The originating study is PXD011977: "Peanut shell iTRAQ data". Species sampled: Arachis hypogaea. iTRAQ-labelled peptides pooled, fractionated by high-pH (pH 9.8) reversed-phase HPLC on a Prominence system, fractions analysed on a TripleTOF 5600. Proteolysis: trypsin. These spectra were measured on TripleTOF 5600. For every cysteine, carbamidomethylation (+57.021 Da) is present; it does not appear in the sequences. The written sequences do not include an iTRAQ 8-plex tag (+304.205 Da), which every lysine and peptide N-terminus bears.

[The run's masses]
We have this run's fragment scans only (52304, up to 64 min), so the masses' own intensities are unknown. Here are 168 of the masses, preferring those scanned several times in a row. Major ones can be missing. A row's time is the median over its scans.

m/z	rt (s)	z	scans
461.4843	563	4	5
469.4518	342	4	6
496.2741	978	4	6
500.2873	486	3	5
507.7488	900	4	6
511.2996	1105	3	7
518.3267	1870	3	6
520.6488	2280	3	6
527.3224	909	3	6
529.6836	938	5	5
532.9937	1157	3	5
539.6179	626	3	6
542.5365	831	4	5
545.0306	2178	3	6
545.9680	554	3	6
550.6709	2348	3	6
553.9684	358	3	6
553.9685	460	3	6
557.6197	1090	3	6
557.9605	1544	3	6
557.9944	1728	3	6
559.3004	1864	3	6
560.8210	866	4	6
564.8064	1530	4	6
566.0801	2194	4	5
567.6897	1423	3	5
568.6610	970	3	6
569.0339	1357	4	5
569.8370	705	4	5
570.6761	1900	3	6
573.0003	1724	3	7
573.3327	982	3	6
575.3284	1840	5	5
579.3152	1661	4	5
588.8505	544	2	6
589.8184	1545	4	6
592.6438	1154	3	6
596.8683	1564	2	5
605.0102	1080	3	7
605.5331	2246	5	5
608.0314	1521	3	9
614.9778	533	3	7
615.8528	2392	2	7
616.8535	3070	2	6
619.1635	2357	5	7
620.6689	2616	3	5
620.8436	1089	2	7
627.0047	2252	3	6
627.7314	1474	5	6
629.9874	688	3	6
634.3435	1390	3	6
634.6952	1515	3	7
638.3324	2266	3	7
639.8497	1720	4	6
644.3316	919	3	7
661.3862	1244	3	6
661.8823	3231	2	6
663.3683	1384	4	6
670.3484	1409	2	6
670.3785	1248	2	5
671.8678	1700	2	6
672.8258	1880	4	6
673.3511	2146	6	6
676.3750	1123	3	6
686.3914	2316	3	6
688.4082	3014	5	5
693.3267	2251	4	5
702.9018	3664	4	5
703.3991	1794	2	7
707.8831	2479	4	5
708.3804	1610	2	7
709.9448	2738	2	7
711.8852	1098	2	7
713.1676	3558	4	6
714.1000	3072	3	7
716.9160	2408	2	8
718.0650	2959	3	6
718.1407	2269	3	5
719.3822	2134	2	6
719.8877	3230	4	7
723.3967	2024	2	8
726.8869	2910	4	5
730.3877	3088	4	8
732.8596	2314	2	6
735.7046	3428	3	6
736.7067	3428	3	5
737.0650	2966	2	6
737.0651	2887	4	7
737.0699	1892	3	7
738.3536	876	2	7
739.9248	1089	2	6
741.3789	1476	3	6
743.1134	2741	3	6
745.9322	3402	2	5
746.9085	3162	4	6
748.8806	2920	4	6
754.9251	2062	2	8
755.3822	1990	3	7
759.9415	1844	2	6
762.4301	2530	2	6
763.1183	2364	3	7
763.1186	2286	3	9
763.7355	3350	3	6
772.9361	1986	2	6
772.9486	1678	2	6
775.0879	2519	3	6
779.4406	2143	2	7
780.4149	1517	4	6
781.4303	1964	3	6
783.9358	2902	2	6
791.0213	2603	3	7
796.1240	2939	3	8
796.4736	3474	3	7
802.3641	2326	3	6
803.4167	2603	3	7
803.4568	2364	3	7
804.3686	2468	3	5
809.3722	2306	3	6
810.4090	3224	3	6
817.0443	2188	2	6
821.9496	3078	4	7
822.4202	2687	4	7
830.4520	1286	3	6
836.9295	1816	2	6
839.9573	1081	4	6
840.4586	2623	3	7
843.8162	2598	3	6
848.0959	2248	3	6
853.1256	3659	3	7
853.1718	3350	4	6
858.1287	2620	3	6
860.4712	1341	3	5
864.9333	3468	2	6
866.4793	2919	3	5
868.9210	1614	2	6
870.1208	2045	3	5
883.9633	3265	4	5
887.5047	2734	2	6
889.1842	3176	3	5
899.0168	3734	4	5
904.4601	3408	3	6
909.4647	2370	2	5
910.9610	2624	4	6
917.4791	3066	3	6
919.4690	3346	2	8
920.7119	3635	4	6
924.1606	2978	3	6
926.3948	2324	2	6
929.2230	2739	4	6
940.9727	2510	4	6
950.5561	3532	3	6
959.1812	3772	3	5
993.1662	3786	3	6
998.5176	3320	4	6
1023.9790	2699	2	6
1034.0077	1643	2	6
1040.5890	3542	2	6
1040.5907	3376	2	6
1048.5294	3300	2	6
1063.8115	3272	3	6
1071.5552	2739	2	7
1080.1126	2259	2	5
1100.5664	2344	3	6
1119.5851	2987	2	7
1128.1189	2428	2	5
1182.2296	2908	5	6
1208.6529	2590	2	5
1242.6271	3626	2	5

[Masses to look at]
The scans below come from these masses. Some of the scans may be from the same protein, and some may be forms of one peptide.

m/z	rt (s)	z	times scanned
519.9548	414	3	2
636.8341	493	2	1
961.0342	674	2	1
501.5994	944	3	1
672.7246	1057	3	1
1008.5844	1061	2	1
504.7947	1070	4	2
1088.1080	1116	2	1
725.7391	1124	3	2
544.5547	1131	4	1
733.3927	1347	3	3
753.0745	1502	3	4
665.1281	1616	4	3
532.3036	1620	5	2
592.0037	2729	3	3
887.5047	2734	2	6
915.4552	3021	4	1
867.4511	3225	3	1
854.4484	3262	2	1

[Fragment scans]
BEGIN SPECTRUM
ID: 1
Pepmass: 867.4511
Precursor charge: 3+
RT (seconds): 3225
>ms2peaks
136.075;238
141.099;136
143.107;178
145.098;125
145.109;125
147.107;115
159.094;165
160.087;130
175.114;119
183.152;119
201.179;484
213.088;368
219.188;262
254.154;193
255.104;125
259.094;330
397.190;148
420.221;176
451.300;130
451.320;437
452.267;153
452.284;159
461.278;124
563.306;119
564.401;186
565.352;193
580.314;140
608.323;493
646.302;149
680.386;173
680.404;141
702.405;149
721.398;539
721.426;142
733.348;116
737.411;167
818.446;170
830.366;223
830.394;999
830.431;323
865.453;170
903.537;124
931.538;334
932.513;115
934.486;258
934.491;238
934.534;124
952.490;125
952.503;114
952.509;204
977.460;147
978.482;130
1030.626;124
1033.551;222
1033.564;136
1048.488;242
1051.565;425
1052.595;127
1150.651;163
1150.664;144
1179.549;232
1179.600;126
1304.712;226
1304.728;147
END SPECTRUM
Proposed sequence: FLN(+0.98)GQSVVATVMAFPSPETSGR
Estimated confidence: confident, 99%
Other contenders: -
From: rRNA biogenesis protein RRP5 (Ahy_A02g004987, A0A445E5L4)
Assignments: y3^2 (160.087), y4 (420.221), b1 (452.284), b3 (680.386), y7 (733.348), b4 (737.411), y8 (830.394), b6-H2O (934.491), b6 (952.503), y9 (977.460), b7-H2O (1033.564), y10 (1048.488), b7 (1051.565), b8 (1150.651), y11 (1179.549), b10-H2O (1304.712)

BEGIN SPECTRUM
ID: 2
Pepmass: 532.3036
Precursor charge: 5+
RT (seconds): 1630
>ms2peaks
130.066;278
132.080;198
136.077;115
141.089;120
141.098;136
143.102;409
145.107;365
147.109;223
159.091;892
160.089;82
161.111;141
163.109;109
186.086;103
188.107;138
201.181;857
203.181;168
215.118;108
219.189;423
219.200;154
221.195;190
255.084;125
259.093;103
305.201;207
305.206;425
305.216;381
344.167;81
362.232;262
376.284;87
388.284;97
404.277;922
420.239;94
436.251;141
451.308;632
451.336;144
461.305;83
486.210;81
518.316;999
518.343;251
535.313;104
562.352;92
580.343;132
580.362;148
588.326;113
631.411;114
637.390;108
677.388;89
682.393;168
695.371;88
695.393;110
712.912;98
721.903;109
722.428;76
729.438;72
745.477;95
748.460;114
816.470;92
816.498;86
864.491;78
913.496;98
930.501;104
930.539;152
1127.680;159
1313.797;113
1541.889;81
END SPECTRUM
Proposed sequence: VNINANWVESVKDEK
Estimated confidence: confident, 99%
Other contenders: -
From: Aminopeptidase (Ahy_A07g033251, A0A445C8Y0)
Assignments: Imm-W (159.091), whole tag (305.216), a1 (376.284), b1 (404.277), NANW internal (486.210), b2 (518.316), y2-H2O (562.352), y2 (580.362), b3 (631.411), y3-H2O (677.388), y3 (695.393), y7-H2O^2 (712.912), b5 (816.498), y9^2 (864.491), b6-NH3 (913.496), b6 (930.539), y4 (1127.680), y6 (1313.797), y8 (1541.889)

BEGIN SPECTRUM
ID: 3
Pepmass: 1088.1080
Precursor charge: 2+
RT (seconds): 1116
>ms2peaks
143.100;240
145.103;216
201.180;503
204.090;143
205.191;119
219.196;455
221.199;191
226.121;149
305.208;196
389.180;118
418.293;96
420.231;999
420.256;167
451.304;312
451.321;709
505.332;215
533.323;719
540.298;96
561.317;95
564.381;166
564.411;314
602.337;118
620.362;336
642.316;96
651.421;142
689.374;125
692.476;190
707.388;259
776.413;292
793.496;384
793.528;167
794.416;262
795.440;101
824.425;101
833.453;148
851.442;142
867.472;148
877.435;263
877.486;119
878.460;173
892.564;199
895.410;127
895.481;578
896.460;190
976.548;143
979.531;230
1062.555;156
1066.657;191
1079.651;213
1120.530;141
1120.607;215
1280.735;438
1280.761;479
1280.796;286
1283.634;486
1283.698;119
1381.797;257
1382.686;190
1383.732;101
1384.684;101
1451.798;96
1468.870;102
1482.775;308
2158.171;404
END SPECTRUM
Proposed sequence: DISSSTPQYVTQIK
Estimated confidence: confident, 99%
Other contenders: -
From: Basic 7S globulin (Ahy_B09g097769, A0A444XQ96)
Assignments: PQY internal (389.180), b1 (420.231), y1 (451.321), a2 (505.332), b2 (533.323), y2 (564.411), b3-H2O (602.337), b3 (620.362), b4-H2O (689.374), b4 (707.388), b5-H2O (776.413), y4 (793.496), b5 (794.416), a6 (867.472), y5 (892.564), b6 (895.481), y8 (1280.761), b9 (1283.634), y9 (1381.797), b10 (1382.686), y10-NH3 (1451.798)

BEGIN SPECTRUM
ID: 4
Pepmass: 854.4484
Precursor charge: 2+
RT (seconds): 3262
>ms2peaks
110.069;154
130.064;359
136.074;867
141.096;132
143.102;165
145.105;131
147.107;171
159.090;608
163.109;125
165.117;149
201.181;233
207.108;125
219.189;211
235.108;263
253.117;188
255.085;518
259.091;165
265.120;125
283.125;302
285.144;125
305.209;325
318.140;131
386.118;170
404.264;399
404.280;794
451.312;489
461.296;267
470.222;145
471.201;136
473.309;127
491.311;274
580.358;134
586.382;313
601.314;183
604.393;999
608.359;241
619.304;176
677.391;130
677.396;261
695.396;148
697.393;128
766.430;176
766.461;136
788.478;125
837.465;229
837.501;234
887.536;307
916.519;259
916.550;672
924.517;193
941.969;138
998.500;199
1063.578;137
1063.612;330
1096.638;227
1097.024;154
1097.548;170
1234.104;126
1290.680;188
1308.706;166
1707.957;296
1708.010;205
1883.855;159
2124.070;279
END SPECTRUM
Proposed sequence: VSLPSQFSSAFSF
Estimated confidence: confident, 99%
Other contenders: -
From: Basic 7S globulin (Ahy_B09g097769, A0A444XQ96)
Assignments: y2-H2O (235.108), y2 (253.117), whole tag (305.209), b1 (404.280), b2-H2O (473.309), b2 (491.311), b3-H2O (586.382), b3 (604.393), b5 (788.478), b6 (916.550), b7 (1063.612), b10-H2O (1290.680), b10 (1308.706)

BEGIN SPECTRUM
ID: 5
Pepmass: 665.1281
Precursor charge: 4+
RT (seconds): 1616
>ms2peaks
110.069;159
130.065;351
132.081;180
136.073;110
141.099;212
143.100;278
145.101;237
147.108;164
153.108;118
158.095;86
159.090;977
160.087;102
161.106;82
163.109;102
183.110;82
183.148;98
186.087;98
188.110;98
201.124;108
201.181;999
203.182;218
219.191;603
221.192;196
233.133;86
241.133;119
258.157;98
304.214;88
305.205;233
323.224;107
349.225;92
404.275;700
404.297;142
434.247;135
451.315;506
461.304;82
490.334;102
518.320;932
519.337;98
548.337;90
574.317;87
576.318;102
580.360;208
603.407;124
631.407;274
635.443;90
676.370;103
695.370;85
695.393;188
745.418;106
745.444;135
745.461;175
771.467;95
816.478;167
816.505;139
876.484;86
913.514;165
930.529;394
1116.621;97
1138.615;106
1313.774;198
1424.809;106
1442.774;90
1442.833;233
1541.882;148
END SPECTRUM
Same neutral mass as scan 2, at another charge and at about the same time. The peaks in common include scan 2's b1, b2, b3, b6, y2, y3, y6 and y8.
Proposed sequence: VNINANWVESVKDEK
Estimated confidence: confident, 99%
Other contenders: -
From: Aminopeptidase (Ahy_A07g033251, A0A445C8Y0)
Assignments: Imm-W (159.090), NA internal (186.087), b1 (404.275), y1 (451.315), a2 (490.334), b2 (518.320), KD internal (548.337), y2 (580.360), a3 (603.407), b3 (631.407), y12^3 (676.370), y3 (695.393), b4 (745.444), y8^2 (771.467), b5 (816.478), b6-NH3 (913.514), b6 (930.529), b7 (1116.621), y6 (1313.774), y7-H2O (1424.809), y7 (1442.833), y8 (1541.882)

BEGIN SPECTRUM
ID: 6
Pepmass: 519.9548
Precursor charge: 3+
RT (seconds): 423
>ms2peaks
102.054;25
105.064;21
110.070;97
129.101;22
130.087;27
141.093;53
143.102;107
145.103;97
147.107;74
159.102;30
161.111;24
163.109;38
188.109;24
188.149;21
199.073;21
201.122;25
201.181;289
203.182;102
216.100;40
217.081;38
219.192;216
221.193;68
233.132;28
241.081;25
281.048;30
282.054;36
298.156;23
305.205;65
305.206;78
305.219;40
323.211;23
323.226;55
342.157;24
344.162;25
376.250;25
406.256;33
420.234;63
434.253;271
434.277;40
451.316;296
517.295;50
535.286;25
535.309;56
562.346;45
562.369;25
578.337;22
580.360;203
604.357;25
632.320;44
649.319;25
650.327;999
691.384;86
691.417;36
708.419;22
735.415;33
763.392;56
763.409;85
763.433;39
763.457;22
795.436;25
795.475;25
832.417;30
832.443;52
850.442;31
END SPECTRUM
Proposed sequence: ETDLSQEK
Estimated confidence: confident, 99%
Other contenders: -
From: Aminopeptidase (Ahy_A07g033251, A0A445C8Y0)
Assignments: Imm-E (102.054), LS internal (201.122), TD internal (217.081), a1 (406.256), b1 (434.253), y1 (451.316), b2-H2O (517.295), y2-H2O (562.346), y2 (580.360), b3-H2O (632.320), b3 (650.327), y3-NH3 (691.384), y3 (708.419), a4 (735.415), b4 (763.409), b5 (850.442)

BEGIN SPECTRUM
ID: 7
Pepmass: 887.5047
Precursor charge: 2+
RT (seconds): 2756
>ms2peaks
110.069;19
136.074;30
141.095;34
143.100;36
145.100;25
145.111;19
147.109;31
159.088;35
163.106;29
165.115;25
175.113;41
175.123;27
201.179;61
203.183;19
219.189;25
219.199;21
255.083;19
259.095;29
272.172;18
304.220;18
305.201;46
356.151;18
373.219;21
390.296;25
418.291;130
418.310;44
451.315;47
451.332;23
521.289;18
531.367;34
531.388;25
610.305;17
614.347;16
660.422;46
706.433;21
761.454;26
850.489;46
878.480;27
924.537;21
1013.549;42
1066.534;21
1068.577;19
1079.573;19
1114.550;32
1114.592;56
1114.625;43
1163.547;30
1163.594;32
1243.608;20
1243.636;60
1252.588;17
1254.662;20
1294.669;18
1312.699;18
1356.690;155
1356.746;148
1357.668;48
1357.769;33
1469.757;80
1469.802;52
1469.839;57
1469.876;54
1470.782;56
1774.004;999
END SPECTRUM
Proposed sequence: ILETYGSGFLITR
Estimated confidence: confident, 99%
Other contenders: -
From: Aminopeptidase (Ahy_A07g033251, A0A445C8Y0)
Assignments: Imm-Y (136.074), a1 (390.296), b1 (418.291), b2 (531.388), b3 (660.422), y6 (706.433), y8 (850.489), b5 (924.537), y9 (1013.549), b7 (1068.577), y10 (1114.592), y11 (1243.636), b9-H2O (1254.662), y12 (1356.690), prec (1774.004)

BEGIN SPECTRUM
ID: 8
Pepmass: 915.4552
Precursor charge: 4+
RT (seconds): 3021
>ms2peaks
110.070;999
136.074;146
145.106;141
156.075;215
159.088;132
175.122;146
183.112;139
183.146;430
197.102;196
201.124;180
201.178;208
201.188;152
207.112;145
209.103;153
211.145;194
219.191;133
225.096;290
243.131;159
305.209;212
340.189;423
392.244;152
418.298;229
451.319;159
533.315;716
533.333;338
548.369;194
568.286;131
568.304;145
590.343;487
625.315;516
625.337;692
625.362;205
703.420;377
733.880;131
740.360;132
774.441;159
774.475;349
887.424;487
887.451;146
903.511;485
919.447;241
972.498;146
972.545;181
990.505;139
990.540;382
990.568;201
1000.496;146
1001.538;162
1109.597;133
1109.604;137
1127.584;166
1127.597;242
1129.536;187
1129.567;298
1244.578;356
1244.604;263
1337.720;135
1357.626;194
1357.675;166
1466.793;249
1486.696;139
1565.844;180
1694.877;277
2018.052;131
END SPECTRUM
Proposed sequence: LDGLAESHPIEVEVNHAGEIDEIFDSISYR
Estimated confidence: confident, 99%
Other contenders: -
From: Aminopeptidase (Ahy_A07g033251, A0A445C8Y0)
Assignments: Imm-H (110.070), Imm-Y (136.074), y1 (175.122), SI-H2O internal (183.112), SH-CO internal (197.102), SI internal (201.124), HA internal (209.103), PI internal (211.145), SH internal (225.096), PIE internal (340.189), b1 (418.298), b2 (533.315), b3 (590.343), y5 (625.337), b4 (703.420), b11^2 (733.880), y6 (740.360), b5 (774.475), y7 (887.424), b6 (903.511), y24^3 (919.447), b7-H2O (972.545), b7 (990.540), y8 (1000.496), b8-H2O (1109.597), b8 (1127.597), y9 (1129.567), y10 (1244.578), b10 (1337.720), y11 (1357.675), b11 (1466.793), y12 (1486.696), b12 (1565.844), b13 (1694.877)

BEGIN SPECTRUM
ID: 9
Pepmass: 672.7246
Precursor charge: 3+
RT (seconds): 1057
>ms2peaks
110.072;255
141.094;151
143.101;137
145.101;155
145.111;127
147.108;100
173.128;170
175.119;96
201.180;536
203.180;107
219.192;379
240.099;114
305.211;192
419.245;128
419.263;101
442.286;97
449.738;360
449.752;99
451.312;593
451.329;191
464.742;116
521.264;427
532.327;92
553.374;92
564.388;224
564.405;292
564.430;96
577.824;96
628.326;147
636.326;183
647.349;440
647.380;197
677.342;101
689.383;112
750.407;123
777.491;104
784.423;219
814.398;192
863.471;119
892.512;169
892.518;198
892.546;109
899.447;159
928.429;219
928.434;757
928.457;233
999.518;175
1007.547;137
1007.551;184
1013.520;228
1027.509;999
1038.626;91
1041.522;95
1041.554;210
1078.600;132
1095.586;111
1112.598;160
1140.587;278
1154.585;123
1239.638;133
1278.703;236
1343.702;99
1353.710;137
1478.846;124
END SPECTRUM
Proposed sequence: NIDHNEIVNVIK
Estimated confidence: confident, 99%
Other contenders: -
From: PheRS DNA binding domain-containing protein (Ahy_B03g068108, A0A445A8P6)
Assignments: Imm-H (110.072), whole tag (305.211), b1 (419.263), b5^2 (449.738), y1 (451.312), y2 (564.405), b4 (784.423), a6 (999.518), b6 (1027.509), a7 (1112.598), b7 (1140.587), b9 (1353.710)

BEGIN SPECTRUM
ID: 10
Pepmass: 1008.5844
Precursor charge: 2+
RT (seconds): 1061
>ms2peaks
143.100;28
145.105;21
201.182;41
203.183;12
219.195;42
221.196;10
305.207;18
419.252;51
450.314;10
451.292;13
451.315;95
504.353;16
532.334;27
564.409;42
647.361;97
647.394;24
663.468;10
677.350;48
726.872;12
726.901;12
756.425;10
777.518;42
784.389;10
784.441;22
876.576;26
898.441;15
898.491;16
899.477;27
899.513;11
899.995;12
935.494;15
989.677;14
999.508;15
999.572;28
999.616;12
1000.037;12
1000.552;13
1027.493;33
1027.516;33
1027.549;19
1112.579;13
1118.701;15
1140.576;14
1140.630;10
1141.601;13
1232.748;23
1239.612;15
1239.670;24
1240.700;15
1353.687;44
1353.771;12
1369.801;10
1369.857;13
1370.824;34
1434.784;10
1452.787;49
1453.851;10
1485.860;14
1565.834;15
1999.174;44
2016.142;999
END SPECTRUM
The same neutral mass as scan 9, at another charge and at about the same time. Shared peaks include scan 9's b1, b4, b6, b7, b9, y1 and y2.
Proposed sequence: NIDHNEIVNVIK
Estimated confidence: confident, 99%
Other contenders: -
From: PheRS DNA binding domain-containing protein (Ahy_B03g068108, A0A445A8P6)
Assignments: b1 (419.252), y1 (451.315), a2 (504.353), b2 (532.334), y2 (564.409), b3 (647.361), y3 (663.468), b9^2 (677.350), b10^2 (726.901), a4 (756.425), y4 (777.518), b4 (784.441), y5 (876.576), y6 (989.677), a6 (999.508), prec-H2O^2 (999.572), b6 (1027.516), y7 (1118.701), b7 (1140.576), y8 (1232.748), b8 (1239.670), b9 (1353.687), y9 (1369.801), b10-H2O (1434.784), b10 (1452.787), b11 (1565.834)

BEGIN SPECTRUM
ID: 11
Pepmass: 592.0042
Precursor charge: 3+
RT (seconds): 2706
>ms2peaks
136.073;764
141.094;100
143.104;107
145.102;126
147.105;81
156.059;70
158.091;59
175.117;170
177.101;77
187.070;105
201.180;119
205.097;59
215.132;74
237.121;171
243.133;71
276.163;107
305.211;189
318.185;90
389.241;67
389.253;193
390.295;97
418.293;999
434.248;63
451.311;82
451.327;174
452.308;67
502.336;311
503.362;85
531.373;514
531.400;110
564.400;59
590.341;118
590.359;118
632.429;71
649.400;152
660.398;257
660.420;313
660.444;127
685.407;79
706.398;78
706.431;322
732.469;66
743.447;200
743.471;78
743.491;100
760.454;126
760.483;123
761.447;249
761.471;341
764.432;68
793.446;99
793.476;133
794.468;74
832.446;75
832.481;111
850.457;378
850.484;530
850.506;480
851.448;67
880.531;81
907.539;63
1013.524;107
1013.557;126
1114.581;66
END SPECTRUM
Same neutral mass as scan 7, at another charge. Shared peaks include that scan's b1, b3, y6, y8, y9 and y10.
Proposed sequence: ILETYGSGFLITR
Estimated confidence: confident, 99%
Other contenders: -
From: Aminopeptidase (Ahy_A07g033251, A0A445C8Y0)
Assignments: Imm-Y (136.073), y1-NH3 (158.091), y1 (175.117), GF-CO internal (177.101), GF internal (205.097), LE internal (243.133), y2 (276.163), whole tag (305.211), y3 (389.253), a1 (390.295), b1 (418.293), y4 (502.336), b2 (531.373), a3 (632.429), y5 (649.400), b3 (660.420), y6 (706.431), b4-H2O (743.471), b4 (761.471), y7 (793.446), y8-H2O (832.481), y8 (850.484), y9 (1013.557), y10 (1114.581)

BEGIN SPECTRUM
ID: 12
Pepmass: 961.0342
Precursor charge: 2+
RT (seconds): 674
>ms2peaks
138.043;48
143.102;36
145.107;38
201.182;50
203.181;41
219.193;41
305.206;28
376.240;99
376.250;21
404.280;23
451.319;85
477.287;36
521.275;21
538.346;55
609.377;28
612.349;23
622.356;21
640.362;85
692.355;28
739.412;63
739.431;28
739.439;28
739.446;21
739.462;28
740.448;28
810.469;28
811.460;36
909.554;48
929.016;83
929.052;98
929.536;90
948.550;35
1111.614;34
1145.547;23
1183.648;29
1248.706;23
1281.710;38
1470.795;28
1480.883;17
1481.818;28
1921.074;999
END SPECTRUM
Proposed sequence: ATYVAVM(+15.99)QQASK
Estimated confidence: confident, 99%
Other contenders: -
From: Aminopeptidase (Ahy_A07g033251, A0A445C8Y0)
Assignments: b1 (376.250), y1 (451.319), y2 (538.346), b3-H2O (622.356), b3 (640.362), b4 (739.431), b5 (810.469), y7 (1111.614), y9 (1281.710), prec (1921.074)

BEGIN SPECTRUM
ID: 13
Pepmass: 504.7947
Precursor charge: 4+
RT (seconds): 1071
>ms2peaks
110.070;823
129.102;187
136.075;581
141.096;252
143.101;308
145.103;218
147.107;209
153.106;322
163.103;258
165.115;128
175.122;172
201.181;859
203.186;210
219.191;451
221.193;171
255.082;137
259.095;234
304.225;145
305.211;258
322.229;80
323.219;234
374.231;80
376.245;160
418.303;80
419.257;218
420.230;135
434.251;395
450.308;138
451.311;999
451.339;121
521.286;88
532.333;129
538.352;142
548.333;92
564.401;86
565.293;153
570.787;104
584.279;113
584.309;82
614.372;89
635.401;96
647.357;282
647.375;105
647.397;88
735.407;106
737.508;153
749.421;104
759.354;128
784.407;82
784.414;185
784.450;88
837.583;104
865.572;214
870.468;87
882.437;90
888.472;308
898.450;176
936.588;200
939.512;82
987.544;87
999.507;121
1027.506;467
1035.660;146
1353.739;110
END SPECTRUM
Same neutral mass as scan 9, in a different charge state and at about the same time. Shared peaks include scan 9's b1, b4, b6, y1 and y2.
Proposed sequence: NIDHNEIVNVIK
Estimated confidence: confident, 99%
Other contenders: -
From: PheRS DNA binding domain-containing protein (Ahy_B03g068108, A0A445A8P6)
Assignments: Imm-H (110.070), whole tag (305.211), b1 (419.257), y1 (451.311), b2 (532.333), y2 (564.401), b7^2 (570.787), b3 (647.375), b4 (784.414), a5 (870.468), b5 (898.450), a6 (999.507), b6 (1027.506)

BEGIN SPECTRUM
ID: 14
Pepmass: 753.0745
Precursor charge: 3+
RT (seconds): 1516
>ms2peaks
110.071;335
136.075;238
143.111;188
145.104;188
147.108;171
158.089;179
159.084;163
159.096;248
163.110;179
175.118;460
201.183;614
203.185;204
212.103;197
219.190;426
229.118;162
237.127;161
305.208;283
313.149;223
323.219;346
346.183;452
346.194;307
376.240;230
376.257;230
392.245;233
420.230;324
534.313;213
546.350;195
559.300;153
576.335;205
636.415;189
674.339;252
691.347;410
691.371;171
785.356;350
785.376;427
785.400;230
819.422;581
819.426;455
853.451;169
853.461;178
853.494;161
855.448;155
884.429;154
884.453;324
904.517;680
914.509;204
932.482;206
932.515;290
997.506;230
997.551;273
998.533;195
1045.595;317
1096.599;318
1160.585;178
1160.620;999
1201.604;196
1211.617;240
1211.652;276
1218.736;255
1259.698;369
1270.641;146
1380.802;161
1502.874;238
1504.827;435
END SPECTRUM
Proposed sequence: unknown

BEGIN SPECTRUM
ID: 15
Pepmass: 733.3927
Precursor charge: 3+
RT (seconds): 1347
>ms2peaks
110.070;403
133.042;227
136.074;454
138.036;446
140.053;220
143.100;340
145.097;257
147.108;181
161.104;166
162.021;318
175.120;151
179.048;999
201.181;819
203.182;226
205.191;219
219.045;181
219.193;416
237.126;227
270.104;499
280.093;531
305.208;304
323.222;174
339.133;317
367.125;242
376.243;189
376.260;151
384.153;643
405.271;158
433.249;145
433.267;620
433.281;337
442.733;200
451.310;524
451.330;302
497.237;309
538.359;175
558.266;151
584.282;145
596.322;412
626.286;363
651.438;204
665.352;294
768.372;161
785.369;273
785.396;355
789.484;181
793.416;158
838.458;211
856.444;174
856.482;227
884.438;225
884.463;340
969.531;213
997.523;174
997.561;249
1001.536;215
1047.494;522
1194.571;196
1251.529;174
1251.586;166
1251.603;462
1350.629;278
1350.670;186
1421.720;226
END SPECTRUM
Proposed sequence: unassigned

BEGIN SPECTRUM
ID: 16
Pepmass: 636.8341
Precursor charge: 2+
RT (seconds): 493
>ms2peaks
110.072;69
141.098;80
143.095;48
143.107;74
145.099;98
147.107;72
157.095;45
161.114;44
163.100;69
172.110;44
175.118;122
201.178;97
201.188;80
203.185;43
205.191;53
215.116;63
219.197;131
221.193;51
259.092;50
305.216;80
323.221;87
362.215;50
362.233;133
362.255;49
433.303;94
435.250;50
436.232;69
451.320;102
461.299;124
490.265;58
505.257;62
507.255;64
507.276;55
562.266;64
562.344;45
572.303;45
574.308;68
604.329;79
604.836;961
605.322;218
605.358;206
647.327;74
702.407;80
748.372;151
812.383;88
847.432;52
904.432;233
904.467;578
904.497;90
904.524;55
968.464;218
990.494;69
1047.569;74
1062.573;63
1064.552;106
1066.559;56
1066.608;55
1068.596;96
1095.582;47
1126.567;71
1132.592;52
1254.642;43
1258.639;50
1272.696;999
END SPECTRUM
Proposed sequence: GVTGM(+15.99)AGFGR
Estimated confidence: probable, 90%
Other contenders: -
From: Basic 7S globulin (Ahy_B09g097769, A0A444XQ96)
Assignments: y1 (175.118), y2-NH3 (215.116), b1 (362.233), a2 (433.303), y4 (436.232), b2 (461.299), y5 (507.276), b3 (562.344), prec-CH4SO^2 (604.836), y7-CH4SO (647.327), b5-CH4SO (702.407), y8-CH4SO (748.372), y8 (812.383)

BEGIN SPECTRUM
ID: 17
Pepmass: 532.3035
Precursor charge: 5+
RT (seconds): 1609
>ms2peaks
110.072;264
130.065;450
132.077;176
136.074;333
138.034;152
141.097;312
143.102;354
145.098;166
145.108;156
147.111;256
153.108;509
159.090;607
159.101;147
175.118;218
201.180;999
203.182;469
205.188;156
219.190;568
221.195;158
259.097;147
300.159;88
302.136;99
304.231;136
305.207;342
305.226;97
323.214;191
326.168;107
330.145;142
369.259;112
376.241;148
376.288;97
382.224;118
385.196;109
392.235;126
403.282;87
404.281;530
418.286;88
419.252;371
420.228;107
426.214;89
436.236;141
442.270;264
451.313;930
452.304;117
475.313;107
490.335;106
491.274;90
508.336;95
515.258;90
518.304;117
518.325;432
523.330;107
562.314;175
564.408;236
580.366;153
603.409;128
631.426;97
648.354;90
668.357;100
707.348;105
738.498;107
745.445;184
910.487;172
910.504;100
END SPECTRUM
The same precursor as scan 2 and at about the same time. The peaks in common include that scan's b1, b2 and y2.
Proposed sequence: VNINANWVESVKDEK
Estimated confidence: probable, 90%
Other contenders: -
From: Aminopeptidase (Ahy_A07g033251, A0A445C8Y0)
Assignments: Imm-W (159.090), a1 (376.288), b1 (404.281), y1 (451.313), a2 (490.335), b2 (518.325), y2 (580.366), a3 (603.409), b4 (745.445)

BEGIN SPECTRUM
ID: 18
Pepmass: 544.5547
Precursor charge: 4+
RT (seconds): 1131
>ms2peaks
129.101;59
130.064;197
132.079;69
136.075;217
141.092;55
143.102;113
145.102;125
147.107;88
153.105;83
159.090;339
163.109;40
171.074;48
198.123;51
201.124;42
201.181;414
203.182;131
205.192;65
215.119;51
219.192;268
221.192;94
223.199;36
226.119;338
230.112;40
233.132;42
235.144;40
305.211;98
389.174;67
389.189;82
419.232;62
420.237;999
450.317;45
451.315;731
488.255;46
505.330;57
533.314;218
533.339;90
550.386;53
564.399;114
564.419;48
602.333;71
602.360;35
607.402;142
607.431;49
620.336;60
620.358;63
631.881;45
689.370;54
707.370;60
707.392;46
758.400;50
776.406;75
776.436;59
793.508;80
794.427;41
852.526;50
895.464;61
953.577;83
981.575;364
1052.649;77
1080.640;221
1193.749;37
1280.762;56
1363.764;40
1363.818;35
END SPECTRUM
The same neutral mass as scan 3, at another charge and at about the same time. The peaks in common include scan 3's b3, b4, b5, b6, y1, y2, y4 and y8.
Proposed sequence: DISSSTPQYVTQIK
Estimated confidence: confident, 99%
Other contenders: -
From: Basic 7S globulin (Ahy_B09g097769, A0A444XQ96)
Assignments: Imm-Y (136.075), whole tag (305.211), b1 (420.237), y1 (451.315), a2 (505.330), b2 (533.314), y2 (564.399), b3-H2O (602.333), b3 (620.358), y8-H2O^2 (631.881), b4-H2O (689.370), b4 (707.392), b5-H2O (776.406), y4 (793.508), b5 (794.427), b6 (895.464), y8 (1280.762), y9-H2O (1363.764)

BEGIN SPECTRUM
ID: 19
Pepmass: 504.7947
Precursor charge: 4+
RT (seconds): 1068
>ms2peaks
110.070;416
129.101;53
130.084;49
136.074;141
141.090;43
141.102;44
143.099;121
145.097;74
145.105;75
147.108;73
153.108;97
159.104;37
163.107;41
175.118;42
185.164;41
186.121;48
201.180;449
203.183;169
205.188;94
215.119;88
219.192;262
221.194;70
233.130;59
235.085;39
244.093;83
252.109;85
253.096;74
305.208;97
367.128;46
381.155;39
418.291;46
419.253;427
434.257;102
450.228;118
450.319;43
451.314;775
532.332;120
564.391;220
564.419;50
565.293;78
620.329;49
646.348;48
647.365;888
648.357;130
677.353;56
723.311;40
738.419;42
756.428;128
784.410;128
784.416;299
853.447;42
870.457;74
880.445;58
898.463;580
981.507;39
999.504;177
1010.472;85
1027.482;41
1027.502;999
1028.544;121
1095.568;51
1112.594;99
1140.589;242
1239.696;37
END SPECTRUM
Same precursor as scan 13 and at about the same time. The peaks in common include that scan's b1, b2, b3, b4, b5, b6, y1 and y2.
Proposed sequence: NIDHNEIVNVIK
Estimated confidence: confident, 99%
Other contenders: -
From: PheRS DNA binding domain-containing protein (Ahy_B03g068108, A0A445A8P6)
Assignments: Imm-H (110.070), NE internal (244.093), HN internal (252.109), whole tag (305.208), b1 (419.253), y1 (451.314), b2 (532.332), y2 (564.391), b8^2 (620.329), b3 (647.365), b9^2 (677.353), a4 (756.428), b4 (784.416), b5-H2O (880.445), b5 (898.463), a6 (999.504), b6-NH3 (1010.472), b6 (1027.502), a7 (1112.594), b7 (1140.589)

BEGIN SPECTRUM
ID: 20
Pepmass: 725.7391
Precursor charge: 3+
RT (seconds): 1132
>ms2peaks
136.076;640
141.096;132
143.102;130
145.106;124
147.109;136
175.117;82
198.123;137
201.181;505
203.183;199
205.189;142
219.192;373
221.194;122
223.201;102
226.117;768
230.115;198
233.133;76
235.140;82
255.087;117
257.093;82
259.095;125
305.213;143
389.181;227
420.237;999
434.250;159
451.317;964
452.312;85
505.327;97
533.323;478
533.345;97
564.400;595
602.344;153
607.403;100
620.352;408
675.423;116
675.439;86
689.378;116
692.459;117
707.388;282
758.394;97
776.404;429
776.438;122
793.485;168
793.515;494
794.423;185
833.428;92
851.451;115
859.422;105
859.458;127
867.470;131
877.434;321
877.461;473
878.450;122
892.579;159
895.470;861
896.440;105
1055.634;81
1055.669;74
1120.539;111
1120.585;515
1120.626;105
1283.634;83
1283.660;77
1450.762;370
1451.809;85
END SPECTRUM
The same neutral mass as scan 18, at another charge and at about the same time. Recurring here: that scan's b2, b3, b4, b5, b6, y1, y2 and y4.
Proposed sequence: DISSSTPQYVTQIK
Estimated confidence: confident, 99%
Other contenders: -
From: Basic 7S globulin (Ahy_B09g097769, A0A444XQ96)
Assignments: Imm-Y (136.076), PQ-CO internal (198.123), PQ internal (226.117), TQ internal (230.115), whole tag (305.213), PQY internal (389.181), b1 (420.237), y1 (451.317), a2 (505.327), b2 (533.323), y2 (564.400), b3-H2O (602.344), b3 (620.352), y3-NH3 (675.439), b4-H2O (689.378), y3 (692.459), b4 (707.388), b5-H2O (776.404), y4 (793.515), b5 (794.423), a6 (867.470), b6-H2O (877.461), y5 (892.579), b6 (895.470), y6 (1055.634), b8 (1120.585), b9 (1283.634), y10-NH3 (1451.809)

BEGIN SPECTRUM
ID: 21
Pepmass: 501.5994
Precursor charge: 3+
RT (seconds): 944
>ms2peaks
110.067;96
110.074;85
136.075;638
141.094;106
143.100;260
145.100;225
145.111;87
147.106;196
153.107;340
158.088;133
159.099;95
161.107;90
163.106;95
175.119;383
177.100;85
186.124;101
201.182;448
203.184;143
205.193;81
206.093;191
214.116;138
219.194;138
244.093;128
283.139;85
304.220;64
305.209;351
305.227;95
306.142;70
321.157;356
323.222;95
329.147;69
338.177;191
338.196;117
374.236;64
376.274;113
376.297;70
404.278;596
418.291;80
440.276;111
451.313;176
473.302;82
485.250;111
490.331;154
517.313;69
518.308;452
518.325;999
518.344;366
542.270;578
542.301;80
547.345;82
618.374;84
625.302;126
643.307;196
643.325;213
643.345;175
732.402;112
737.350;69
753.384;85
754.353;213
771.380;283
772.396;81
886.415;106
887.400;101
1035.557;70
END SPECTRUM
Proposed sequence: VNVDQTGFYR
Estimated confidence: confident, 99%
Other contenders: -
From: Aminopeptidase (Ahy_A07g033251, A0A445C8Y0)
Assignments: Imm-Y (136.075), y1 (175.119), NV-CO internal (186.124), NV internal (214.116), DQ internal (244.093), TGF internal (306.142), y2-NH3 (321.157), NVD internal (329.147), y2 (338.177), b1 (404.278), y3 (485.250), a2 (490.331), b2 (518.325), y4 (542.270), y5-H2O (625.302), y5 (643.325), y6-NH3 (754.353), y6 (771.380), y7 (886.415)

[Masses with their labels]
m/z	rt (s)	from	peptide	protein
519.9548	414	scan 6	ETDLSQEK	Aminopeptidase (A0A445C8Y0)
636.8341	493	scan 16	GVTGM(+15.99)AGFGR	Basic 7S globulin (A0A444XQ96)
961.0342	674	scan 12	ATYVAVM(+15.99)QQASK	Aminopeptidase (A0A445C8Y0)
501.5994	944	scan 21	VNVDQTGFYR	Aminopeptidase (A0A445C8Y0)
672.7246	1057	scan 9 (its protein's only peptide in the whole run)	NIDHNEIVNVIK	PheRS DNA binding domain-containing protein (A0A445A8P6) (rests on one peptide)
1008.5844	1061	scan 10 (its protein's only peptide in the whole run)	NIDHNEIVNVIK	PheRS DNA binding domain-containing protein (A0A445A8P6) (rests on one peptide)
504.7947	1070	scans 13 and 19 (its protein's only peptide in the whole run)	NIDHNEIVNVIK	PheRS DNA binding domain-containing protein (A0A445A8P6) (rests on one peptide)
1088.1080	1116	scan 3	DISSSTPQYVTQIK	Basic 7S globulin (A0A444XQ96)
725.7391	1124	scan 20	DISSSTPQYVTQIK	Basic 7S globulin (A0A444XQ96)
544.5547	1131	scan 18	DISSSTPQYVTQIK	Basic 7S globulin (A0A444XQ96)
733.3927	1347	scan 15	unassigned	-
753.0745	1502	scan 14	unassigned	-
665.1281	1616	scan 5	VNINANWVESVKDEK	Aminopeptidase (A0A445C8Y0)
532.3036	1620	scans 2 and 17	VNINANWVESVKDEK	Aminopeptidase (A0A445C8Y0)
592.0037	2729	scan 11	ILETYGSGFLITR	Aminopeptidase (A0A445C8Y0)
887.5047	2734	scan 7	ILETYGSGFLITR	Aminopeptidase (A0A445C8Y0)
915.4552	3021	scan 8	LDGLAESHPIEVEVNHAGEIDEIFDSISYR	Aminopeptidase (A0A445C8Y0)
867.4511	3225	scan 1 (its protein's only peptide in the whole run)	FLN(+0.98)GQSVVATVMAFPSPETSGR	rRNA biogenesis protein RRP5 (A0A445E5L4) (rests on one peptide)
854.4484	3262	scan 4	VSLPSQFSSAFSF	Basic 7S globulin (A0A444XQ96)

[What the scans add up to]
- Scans 2, 5, 6, 7, 8, 11, 12, 17 and 21: 6 peptides of Aminopeptidase (Ahy_A07g033251, A0A445C8Y0). These scans cover residues 389-418, 560-569, 729-740, 755-762, 820-832 and 874-888 of its 902 residues.
- Scans 3, 4, 16, 18 and 20: 3 peptides of Basic 7S globulin (Ahy_B09g097769, A0A444XQ96). These scans cover residues 49-62, 177-186 and 189-201 of its 454 residues.